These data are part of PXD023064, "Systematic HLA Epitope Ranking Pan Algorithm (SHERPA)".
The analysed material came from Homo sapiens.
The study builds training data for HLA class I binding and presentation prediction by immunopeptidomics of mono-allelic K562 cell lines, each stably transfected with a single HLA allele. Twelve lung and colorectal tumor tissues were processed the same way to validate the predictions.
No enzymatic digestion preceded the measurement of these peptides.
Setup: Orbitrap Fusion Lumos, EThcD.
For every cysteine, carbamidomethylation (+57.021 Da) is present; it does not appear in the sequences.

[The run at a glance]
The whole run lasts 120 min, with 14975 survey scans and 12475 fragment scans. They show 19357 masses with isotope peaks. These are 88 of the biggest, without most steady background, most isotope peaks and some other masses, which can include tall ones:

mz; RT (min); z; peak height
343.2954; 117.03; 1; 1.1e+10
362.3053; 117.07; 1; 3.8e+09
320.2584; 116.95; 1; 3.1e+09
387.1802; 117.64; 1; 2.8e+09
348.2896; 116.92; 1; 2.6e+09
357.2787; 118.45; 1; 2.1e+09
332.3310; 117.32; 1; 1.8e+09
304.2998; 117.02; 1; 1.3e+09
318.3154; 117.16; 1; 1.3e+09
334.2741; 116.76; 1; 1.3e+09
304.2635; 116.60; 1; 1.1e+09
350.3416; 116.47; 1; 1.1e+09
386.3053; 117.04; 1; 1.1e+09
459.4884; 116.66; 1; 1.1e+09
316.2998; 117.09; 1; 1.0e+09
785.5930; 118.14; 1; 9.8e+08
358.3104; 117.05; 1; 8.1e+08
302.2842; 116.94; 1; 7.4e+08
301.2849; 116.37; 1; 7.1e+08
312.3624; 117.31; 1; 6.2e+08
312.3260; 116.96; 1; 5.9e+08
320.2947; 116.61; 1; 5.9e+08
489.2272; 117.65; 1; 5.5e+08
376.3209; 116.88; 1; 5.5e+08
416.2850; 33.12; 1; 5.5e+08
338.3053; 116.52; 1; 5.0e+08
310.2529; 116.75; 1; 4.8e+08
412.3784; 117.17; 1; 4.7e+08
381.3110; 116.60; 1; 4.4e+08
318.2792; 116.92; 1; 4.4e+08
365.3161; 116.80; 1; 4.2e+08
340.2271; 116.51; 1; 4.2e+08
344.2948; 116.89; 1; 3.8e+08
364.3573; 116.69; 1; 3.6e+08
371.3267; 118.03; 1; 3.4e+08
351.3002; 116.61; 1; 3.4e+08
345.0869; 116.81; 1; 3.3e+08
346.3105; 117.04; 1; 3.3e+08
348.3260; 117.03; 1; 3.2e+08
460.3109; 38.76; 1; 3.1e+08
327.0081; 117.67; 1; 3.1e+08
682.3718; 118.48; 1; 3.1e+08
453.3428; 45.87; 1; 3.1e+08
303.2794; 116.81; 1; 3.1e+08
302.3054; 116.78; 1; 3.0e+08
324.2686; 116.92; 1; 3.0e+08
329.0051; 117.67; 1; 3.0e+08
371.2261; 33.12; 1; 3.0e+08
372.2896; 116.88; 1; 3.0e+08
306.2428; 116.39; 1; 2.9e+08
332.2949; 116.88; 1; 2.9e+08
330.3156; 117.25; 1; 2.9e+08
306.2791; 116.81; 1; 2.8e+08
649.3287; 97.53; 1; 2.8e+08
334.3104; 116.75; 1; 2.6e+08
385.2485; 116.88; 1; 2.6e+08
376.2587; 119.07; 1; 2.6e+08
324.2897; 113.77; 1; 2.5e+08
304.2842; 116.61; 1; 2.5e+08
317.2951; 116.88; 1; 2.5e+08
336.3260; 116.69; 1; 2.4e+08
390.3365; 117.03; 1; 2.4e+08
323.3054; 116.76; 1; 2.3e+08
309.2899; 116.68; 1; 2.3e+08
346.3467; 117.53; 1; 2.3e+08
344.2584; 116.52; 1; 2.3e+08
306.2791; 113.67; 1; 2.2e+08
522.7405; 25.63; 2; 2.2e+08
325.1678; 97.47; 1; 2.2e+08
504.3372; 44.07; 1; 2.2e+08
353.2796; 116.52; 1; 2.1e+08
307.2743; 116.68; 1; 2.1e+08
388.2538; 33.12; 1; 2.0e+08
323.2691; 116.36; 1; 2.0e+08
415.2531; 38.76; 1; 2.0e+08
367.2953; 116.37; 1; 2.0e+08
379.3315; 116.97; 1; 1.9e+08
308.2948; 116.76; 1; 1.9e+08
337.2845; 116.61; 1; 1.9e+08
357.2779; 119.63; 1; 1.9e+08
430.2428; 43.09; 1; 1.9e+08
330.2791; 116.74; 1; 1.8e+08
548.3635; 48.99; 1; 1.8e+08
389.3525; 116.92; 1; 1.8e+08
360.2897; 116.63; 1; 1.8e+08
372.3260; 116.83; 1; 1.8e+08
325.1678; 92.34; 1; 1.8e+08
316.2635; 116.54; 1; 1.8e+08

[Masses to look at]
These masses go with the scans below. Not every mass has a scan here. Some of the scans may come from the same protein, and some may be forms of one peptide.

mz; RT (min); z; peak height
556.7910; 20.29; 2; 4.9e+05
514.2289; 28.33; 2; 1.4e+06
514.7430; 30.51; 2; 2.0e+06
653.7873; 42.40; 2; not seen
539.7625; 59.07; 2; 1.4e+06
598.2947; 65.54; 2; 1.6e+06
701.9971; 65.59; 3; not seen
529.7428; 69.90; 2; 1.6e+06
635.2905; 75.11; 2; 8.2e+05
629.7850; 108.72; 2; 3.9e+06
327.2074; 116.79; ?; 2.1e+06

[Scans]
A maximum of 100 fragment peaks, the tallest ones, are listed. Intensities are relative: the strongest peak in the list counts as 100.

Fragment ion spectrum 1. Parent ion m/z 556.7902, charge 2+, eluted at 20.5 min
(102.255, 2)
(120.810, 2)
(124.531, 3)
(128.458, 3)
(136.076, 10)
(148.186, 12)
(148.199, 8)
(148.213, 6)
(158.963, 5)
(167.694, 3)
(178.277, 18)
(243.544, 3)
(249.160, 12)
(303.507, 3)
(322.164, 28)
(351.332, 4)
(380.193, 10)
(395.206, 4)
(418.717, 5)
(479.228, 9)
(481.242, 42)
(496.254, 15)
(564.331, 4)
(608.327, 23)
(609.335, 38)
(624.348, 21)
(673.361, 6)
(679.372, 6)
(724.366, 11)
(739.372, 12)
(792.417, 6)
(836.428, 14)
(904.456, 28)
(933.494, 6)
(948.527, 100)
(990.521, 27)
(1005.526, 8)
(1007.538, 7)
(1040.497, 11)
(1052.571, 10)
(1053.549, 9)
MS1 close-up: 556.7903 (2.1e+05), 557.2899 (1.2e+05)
Top candidate: YIPDKTGRY, near certain
Peak annotations:
* 948.527 = c8
* 481.242 = z4+H
* 609.335 = z5+H
* 322.164 = z2
* 608.327 = z5
* 624.348 = y5
* 496.254 = y4
* 836.428 = y7
* 739.372 = y6
* 249.160 = a2
* 724.366 = z6+H
* 136.076 = Imm-Y
* 380.193 = z3+H
* 479.228 = y4-NH3
* 792.417 = c7
* 933.494 = z8
* 418.717 = y7++
* 395.206 = y3

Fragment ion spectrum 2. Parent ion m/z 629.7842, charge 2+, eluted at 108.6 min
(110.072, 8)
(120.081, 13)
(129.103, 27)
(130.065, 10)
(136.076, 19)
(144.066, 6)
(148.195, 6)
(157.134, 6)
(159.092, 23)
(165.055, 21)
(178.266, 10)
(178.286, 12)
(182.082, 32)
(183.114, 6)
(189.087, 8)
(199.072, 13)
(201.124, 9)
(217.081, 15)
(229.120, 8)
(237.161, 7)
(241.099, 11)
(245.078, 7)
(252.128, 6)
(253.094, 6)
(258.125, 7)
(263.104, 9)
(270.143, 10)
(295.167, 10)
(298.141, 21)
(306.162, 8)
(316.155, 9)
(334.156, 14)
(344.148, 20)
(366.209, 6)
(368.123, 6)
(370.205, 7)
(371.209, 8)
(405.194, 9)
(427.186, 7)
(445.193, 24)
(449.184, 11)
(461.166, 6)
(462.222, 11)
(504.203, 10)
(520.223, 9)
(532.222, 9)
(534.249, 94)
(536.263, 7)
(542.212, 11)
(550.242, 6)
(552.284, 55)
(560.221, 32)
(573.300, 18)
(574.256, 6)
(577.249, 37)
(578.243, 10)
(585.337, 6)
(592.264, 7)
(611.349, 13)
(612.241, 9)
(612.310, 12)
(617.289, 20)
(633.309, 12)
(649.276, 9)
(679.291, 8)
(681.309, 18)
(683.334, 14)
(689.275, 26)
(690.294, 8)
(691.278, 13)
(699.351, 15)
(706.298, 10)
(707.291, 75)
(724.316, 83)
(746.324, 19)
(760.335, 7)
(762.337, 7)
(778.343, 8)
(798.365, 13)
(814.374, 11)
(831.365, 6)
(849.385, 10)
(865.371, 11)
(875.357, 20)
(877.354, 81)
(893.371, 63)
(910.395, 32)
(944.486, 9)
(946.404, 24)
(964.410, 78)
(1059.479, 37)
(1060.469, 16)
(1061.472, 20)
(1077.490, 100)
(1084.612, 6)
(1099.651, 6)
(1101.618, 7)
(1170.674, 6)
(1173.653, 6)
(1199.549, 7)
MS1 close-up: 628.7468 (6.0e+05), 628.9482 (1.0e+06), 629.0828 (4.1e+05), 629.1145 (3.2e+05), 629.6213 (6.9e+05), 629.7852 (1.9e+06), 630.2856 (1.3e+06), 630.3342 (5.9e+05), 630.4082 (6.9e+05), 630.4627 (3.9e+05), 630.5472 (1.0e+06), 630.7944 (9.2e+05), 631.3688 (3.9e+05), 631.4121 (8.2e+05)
Top candidate: DTVEDFWALY, near certain
Peak annotations:
* 1077.490 = b9
* 724.316 = c6
* 964.410 = b8
* 707.291 = b6
* 893.371 = b7
* 552.284 = y4
* 577.249 = c5
* 1059.479 = b9-H2O
* 182.082 = y1
* 560.221 = b5
* 910.395 = c7
* 689.275 = b6-H2O
* 445.193 = b4
* 946.404 = b8-H2O
* 159.092 = Imm-W
* 298.141 = b3-H2O
* 875.357 = b7-H2O
* 344.148 = internal-VED
* 136.076 = Imm-Y
* 699.351 = y5
* 217.081 = b2
* 334.156 = internal-FW
* 683.334 = z5
* 120.081 = Imm-F
* 199.072 = b2-H2O
* 798.365 = z6
* 449.184 = internal-DFW
* 814.374 = y6
* 462.222 = c4
* 865.371 = a7
* 542.212 = b5-H2O
* 295.167 = y2
* 520.223 = internal-DFWA
* 263.104 = internal-DF
* 405.194 = internal-FWA
* 201.124 = internal-TV
* 316.155 = b3
* 229.120 = internal-VE
* 306.162 = internal-FW-CO
* 189.087 = a2
* 679.291 = a6
* 371.209 = internal-WAL
* 258.125 = internal-WA
* 245.078 = internal-ED
* 536.263 = z4
* 427.186 = b4-H2O
* 366.209 = y3
* 183.114 = internal-TV-H2O

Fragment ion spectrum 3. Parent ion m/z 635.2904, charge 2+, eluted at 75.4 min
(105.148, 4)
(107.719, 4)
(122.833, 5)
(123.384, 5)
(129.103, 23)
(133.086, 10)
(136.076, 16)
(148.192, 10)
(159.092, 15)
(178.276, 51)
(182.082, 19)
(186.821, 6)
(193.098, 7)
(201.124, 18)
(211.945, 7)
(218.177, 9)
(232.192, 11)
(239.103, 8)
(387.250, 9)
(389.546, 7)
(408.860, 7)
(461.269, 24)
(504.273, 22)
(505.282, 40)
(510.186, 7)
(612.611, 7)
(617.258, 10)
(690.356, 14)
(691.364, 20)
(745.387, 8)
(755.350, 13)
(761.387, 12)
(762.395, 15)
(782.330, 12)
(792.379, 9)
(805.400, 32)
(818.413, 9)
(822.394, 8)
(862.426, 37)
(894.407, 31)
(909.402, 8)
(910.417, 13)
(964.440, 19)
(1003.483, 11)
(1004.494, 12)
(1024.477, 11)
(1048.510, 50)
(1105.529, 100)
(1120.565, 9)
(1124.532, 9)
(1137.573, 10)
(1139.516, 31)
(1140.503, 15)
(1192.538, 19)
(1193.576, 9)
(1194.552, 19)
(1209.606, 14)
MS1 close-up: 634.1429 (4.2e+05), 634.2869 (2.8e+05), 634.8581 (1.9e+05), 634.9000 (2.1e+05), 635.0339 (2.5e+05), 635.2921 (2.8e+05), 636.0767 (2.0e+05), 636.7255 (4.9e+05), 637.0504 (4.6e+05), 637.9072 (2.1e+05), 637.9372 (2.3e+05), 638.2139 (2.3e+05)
Top candidate: EVMKWNGWGY, near certain
Peak annotations:
* 1105.529 = c9
* 1048.510 = c8
* 505.282 = c4
* 862.426 = c7
* 805.400 = c6
* 894.407 = z7
* 504.273 = c4-H
* 691.364 = c5
* 182.082 = y1
* 201.124 = a2
* 136.076 = Imm-Y
* 159.092 = Imm-W
* 690.356 = c5-H
* 910.417 = y7
* 782.330 = y6
* 239.103 = y2

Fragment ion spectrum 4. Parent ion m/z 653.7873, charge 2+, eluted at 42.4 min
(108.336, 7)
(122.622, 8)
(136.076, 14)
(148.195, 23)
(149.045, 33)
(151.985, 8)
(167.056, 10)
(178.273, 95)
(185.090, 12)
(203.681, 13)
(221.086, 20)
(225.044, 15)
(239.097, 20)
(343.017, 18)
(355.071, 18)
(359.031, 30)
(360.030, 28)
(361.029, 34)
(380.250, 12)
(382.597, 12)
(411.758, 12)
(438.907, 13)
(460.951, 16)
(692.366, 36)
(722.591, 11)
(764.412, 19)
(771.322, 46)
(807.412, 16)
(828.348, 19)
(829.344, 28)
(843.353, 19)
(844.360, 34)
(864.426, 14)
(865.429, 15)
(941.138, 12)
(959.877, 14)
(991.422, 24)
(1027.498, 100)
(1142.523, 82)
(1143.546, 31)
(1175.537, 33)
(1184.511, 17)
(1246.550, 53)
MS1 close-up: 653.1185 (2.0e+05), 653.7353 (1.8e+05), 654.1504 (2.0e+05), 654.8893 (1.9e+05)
Top candidate: DAIYGRNGYDY, near certain
Peak annotations:
* 1027.498 = c9
* 1142.523 = c10
* 771.322 = z6
* 692.366 = c6-H
* 844.360 = y7
* 1175.537 = z10
* 829.344 = z7+H
* 828.348 = z7
* 807.412 = c7
* 865.429 = c8 13C
* 136.076 = Imm-Y
* 864.426 = c8

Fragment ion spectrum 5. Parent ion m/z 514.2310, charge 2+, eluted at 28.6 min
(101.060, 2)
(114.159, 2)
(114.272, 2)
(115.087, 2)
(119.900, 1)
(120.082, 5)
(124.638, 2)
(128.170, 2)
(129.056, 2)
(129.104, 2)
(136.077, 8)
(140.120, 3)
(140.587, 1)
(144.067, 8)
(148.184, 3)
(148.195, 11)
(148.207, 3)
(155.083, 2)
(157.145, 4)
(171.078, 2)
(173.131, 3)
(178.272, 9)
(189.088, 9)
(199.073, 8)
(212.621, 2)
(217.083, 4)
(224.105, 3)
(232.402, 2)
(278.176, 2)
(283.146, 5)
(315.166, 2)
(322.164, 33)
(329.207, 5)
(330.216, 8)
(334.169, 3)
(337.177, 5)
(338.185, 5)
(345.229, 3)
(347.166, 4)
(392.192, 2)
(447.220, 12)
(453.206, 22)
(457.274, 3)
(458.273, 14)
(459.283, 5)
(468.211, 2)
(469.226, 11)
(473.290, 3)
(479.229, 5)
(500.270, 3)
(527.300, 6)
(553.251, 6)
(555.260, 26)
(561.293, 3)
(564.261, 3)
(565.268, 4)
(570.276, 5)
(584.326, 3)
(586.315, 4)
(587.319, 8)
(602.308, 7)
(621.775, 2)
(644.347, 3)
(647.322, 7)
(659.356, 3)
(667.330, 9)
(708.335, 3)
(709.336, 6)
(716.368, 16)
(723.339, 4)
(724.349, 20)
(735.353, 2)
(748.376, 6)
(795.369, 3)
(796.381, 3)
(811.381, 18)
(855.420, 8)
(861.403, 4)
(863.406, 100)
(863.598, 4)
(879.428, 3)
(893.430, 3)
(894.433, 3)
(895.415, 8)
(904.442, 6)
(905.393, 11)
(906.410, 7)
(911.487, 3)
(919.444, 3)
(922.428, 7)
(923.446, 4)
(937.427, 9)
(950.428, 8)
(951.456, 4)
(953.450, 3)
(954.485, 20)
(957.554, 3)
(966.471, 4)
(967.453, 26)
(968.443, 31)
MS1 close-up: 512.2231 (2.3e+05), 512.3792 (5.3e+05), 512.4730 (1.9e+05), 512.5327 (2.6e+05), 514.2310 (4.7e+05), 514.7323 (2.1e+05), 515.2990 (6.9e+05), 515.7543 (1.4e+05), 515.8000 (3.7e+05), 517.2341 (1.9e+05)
Top candidate: DTSGPTMRY, near certain
Peak annotations:
* 863.406 = c8
* 322.164 = z2
* 555.260 = z4+H
* 453.206 = z3
* 724.349 = y6
* 811.381 = y7
* 469.226 = y3
* 189.088 = a2
* 667.330 = y5
* 136.077 = Imm-Y
* 199.073 = b2-H2O
* 895.415 = y8-NH3
* 553.251 = y4-NH3
* 709.336 = z6+H
* 338.185 = y2
* 570.276 = y4
* 217.083 = b2
* 708.335 = z6
* 334.169 = y5++
* 894.433 = y8-H2O
* 795.369 = z7

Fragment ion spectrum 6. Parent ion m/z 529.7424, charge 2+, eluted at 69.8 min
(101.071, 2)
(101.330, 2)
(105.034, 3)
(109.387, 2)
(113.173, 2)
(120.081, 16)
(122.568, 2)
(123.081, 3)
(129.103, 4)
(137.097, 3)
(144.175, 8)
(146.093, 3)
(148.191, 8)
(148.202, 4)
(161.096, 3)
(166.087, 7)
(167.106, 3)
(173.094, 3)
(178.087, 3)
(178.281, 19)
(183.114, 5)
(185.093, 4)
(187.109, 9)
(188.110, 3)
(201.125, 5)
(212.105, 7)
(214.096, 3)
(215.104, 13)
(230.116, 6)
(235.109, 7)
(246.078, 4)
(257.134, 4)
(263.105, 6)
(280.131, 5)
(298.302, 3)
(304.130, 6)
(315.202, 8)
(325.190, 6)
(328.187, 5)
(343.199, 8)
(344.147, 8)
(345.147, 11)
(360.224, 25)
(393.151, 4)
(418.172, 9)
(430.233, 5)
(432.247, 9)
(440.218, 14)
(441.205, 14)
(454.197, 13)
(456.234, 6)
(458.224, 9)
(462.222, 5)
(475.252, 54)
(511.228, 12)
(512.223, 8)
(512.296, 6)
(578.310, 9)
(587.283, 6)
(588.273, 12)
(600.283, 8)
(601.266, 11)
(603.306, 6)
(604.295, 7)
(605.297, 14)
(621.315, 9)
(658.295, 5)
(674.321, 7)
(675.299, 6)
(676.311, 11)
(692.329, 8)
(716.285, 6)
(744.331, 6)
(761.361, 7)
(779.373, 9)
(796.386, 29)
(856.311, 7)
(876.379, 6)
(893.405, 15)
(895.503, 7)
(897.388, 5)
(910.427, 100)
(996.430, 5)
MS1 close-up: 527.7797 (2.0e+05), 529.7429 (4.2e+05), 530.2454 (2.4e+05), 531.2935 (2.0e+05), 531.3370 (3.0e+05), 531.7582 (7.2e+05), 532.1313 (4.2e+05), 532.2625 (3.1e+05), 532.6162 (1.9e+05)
Top candidate: QTIDFSSNF, near certain
Peak annotations:
* 910.427 = c8
* 475.252 = c4
* 796.386 = c7
* 360.224 = c3
* 120.081 = Imm-F
* 893.405 = b8
* 441.205 = b4-NH3
* 440.218 = b4-H2O
* 605.297 = b5
* 454.197 = y4
* 588.273 = b5-NH3
* 601.266 = y5
* 779.373 = b7
* 458.224 = b4
* 621.315 = c5-H
* 692.329 = b6
* 315.202 = a3
* 343.199 = b3
* 235.109 = internal-FS
* 166.087 = y1
* 674.321 = b6-H2O
* 212.105 = b2-H2O
* 761.361 = b7-H2O
* 675.299 = b6-NH3
* 876.379 = b8-NH3
* 716.285 = y6
* 230.116 = b2
* 325.190 = b3-H2O
* 587.283 = b5-H2O
* 263.105 = y2-NH3
* 280.131 = y2
* 430.233 = a4
* 146.093 = c1
* 101.071 = a1

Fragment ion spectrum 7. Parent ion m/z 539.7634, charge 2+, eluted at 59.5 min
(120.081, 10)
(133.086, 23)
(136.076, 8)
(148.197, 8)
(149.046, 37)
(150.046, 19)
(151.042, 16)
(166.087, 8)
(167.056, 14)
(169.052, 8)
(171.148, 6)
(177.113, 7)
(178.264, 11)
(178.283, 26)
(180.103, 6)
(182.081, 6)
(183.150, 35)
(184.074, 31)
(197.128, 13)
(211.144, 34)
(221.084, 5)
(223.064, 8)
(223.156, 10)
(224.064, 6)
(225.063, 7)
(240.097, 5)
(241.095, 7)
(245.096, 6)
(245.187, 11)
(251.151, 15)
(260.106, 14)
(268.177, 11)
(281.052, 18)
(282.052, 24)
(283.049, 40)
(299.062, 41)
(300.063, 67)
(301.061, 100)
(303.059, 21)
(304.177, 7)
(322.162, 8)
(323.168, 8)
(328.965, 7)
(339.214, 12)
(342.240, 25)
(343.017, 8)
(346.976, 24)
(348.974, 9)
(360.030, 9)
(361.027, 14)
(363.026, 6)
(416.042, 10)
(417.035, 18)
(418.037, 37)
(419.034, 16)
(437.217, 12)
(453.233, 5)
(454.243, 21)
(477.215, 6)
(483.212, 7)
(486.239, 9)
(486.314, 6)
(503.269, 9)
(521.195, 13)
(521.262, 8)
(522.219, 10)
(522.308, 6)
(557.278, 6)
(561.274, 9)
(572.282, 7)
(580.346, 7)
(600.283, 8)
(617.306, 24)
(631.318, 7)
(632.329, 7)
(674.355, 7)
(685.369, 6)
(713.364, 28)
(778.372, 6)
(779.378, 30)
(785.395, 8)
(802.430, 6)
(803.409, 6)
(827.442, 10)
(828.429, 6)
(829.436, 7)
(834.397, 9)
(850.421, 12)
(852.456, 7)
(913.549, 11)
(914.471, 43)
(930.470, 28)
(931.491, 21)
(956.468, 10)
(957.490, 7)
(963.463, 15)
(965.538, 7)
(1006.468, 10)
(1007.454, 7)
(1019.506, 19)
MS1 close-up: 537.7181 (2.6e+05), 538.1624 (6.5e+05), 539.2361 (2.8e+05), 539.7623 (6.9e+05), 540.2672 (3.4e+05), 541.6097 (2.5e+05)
Top candidate: HIADYLPSY, very likely
Peak annotations:
* 914.471 = c8
* 713.364 = b6
* 617.306 = c5
* 454.243 = c4
* 251.151 = b2
* 339.214 = c3
* 437.217 = b4
* 268.177 = c2
* 223.156 = a2
* 827.442 = c7
* 600.283 = b5
* 136.076 = Imm-Y
* 304.177 = b3-H2O
* 572.282 = a5
* 182.081 = y1
* 685.369 = a6
* 453.233 = c4-H

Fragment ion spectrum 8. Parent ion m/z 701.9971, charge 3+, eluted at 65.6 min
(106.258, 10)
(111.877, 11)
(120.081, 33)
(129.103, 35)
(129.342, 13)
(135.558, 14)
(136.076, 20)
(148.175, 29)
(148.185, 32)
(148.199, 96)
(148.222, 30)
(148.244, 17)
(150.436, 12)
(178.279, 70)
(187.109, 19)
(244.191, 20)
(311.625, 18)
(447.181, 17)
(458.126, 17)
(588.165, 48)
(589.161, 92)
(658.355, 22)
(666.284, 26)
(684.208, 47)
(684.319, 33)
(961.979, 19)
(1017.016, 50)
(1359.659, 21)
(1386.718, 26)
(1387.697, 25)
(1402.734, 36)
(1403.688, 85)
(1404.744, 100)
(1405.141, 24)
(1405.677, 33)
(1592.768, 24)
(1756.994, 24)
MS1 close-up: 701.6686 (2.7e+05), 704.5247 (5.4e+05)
Top candidate: not identified

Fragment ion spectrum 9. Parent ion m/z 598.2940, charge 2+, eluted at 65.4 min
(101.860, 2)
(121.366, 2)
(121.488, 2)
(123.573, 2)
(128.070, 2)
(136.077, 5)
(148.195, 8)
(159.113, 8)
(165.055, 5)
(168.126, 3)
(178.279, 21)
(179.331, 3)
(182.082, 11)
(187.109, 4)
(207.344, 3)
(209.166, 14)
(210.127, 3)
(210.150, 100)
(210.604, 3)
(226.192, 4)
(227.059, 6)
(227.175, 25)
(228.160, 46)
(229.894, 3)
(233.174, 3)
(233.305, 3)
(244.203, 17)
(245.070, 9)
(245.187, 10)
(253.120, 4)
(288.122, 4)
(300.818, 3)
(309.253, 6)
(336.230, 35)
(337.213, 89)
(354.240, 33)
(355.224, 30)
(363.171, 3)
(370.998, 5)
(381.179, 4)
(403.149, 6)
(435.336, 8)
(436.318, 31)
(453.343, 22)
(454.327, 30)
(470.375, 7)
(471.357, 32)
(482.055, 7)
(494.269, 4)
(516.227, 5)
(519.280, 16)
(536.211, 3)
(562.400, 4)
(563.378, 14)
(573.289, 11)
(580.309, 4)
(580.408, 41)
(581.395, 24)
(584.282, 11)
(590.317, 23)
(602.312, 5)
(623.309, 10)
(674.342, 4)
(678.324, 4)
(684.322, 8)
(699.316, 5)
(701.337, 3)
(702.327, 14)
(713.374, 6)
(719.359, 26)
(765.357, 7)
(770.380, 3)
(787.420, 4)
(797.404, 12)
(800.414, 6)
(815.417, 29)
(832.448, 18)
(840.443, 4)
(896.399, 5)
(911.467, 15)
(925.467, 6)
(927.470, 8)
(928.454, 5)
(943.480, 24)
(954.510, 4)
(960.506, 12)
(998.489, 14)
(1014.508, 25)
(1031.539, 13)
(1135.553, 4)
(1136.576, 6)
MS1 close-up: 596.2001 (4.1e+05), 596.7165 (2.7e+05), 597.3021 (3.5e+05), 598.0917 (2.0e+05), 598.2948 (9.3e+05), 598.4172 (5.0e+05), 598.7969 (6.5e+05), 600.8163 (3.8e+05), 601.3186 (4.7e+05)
Top candidate: SVIDSAELQAY, near certain
Peak annotations:
* 815.417 = b8
* 719.359 = c7
* 1014.508 = b10
* 943.480 = b9
* 590.317 = c6
* 832.448 = c8
* 519.280 = c5
* 702.327 = b7
* 1031.539 = c10
* 960.506 = c9
* 797.404 = b8-H2O
* 573.289 = b6
* 182.082 = y1
* 623.309 = y5
* 684.322 = b7-H2O
* 159.113 = a2
* 765.357 = z7
* 925.467 = b9-H2O
* 403.149 = internal-DSAE
* 896.399 = y8
* 136.077 = Imm-Y
* 381.179 = y3
* 253.120 = y2
* 494.269 = y4
* 787.420 = a8
* 678.324 = z6
* 288.122 = internal-SAE
* 187.109 = b2
* 674.342 = a7

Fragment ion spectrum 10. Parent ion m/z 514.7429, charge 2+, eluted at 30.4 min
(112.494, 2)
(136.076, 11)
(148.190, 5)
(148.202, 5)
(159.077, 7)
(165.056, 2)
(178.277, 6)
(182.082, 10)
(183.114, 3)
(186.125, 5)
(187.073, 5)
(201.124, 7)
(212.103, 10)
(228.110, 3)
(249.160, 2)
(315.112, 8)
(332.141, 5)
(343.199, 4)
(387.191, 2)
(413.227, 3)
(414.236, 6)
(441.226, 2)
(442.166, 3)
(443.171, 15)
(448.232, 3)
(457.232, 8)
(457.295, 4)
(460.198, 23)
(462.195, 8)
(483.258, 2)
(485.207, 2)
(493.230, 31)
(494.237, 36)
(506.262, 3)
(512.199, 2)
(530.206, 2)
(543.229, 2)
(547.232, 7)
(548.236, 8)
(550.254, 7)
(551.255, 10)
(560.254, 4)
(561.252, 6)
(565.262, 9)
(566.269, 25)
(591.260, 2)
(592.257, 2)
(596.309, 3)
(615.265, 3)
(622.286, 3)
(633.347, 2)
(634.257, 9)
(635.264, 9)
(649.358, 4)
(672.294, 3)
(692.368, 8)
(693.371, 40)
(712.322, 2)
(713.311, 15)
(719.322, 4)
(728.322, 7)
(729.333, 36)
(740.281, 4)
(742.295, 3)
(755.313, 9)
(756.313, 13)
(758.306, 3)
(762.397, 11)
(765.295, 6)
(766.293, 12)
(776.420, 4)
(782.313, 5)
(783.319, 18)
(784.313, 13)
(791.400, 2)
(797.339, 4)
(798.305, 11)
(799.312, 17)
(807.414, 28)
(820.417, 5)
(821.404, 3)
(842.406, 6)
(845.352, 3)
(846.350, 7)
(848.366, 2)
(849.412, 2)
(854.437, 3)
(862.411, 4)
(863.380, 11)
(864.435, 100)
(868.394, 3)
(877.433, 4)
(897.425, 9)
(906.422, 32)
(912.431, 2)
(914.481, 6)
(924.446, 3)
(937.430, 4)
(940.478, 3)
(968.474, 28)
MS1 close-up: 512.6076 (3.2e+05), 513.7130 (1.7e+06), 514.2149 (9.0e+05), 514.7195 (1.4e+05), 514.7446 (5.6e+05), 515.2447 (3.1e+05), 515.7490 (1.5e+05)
Compared with scan 4, the neutral mass is about 278.09 Da lighter. The peaks in common include that scan's c7 and c8. Moved by the same mass: scan 4's y7 to 566.269 (y5 here), z6 to 493.230 (z4 here), z7 to 550.254 (z5 here).
Top candidate: DAIYGRNGY, near certain
Peak annotations:
* 864.435 = c8
* 693.371 = c6
* 729.333 = y6
* 494.237 = z4+H
* 493.230 = z4
* 807.414 = c7
* 566.269 = y5
* 713.311 = z6
* 136.076 = Imm-Y
* 182.082 = y1
* 457.232 = y8++
* 550.254 = z5
* 159.077 = a2
* 187.073 = b2

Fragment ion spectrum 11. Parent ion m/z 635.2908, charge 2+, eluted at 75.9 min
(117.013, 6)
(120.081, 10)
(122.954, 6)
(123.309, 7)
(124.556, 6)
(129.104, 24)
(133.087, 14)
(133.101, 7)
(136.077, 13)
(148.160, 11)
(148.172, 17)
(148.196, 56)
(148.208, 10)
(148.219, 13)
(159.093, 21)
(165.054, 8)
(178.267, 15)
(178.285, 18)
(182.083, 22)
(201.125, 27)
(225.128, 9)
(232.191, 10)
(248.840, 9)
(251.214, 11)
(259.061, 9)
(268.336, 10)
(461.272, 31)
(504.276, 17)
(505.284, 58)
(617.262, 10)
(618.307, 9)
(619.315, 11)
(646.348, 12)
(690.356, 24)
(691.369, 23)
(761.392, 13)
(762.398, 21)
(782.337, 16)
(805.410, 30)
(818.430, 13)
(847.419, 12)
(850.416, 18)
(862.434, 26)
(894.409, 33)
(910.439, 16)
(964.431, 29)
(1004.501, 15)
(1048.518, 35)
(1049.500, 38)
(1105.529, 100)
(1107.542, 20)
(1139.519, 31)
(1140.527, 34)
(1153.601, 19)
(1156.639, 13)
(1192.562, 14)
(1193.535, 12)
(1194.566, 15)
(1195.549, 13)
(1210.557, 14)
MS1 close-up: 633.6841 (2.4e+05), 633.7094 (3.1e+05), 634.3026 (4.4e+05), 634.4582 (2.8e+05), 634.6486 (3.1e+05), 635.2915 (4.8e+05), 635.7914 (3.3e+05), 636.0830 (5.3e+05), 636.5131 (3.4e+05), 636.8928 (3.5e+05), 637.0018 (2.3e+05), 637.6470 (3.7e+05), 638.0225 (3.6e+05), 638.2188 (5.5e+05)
Same precursor as scan 3. Recurring here: that scan's c5, c6, c7, c8, c9, y1, y6 and z7.
Top candidate: EVMKWNGWGY, near certain
Peak annotations:
* 1105.529 = c9
* 505.284 = c4
* 1048.518 = c8
* 1140.527 = y9
* 894.409 = z7
* 805.410 = c6
* 201.125 = a2
* 862.434 = c7
* 690.356 = c5-H
* 691.369 = c5
* 182.083 = y1
* 159.093 = Imm-W
* 504.276 = c4-H
* 782.337 = y6
* 910.439 = y7
* 136.077 = Imm-Y

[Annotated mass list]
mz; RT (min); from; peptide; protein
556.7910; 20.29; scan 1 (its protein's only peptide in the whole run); YIPDKTGRY; FLNB (rests on one peptide)
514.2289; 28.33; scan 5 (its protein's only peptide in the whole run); DTSGPTMRY; NUP205 (rests on one peptide)
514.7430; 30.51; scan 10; DAIYGRNGY; SRSF9
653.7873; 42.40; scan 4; DAIYGRNGYDY; SRSF9
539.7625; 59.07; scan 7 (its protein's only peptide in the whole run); HIADYLPSY; SLC27A2 (rests on one peptide)
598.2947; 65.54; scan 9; SVIDSAELQAY; PRKDC
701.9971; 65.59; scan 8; unlabelled; -
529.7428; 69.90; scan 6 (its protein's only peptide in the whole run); QTIDFSSNF; EPC2 (rests on one peptide)
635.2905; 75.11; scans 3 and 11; EVMKWNGWGY; AGPS
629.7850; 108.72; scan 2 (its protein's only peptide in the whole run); DTVEDFWALY; EIF4E1B (or a close relative) (rests on one peptide)
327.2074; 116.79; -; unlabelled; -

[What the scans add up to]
- Scans 4 and 10: 2 peptides of Serine/arginine-rich splicing factor 9 (SRSF9, Q13242). These scans cover residues 67-77 of its 221 residues.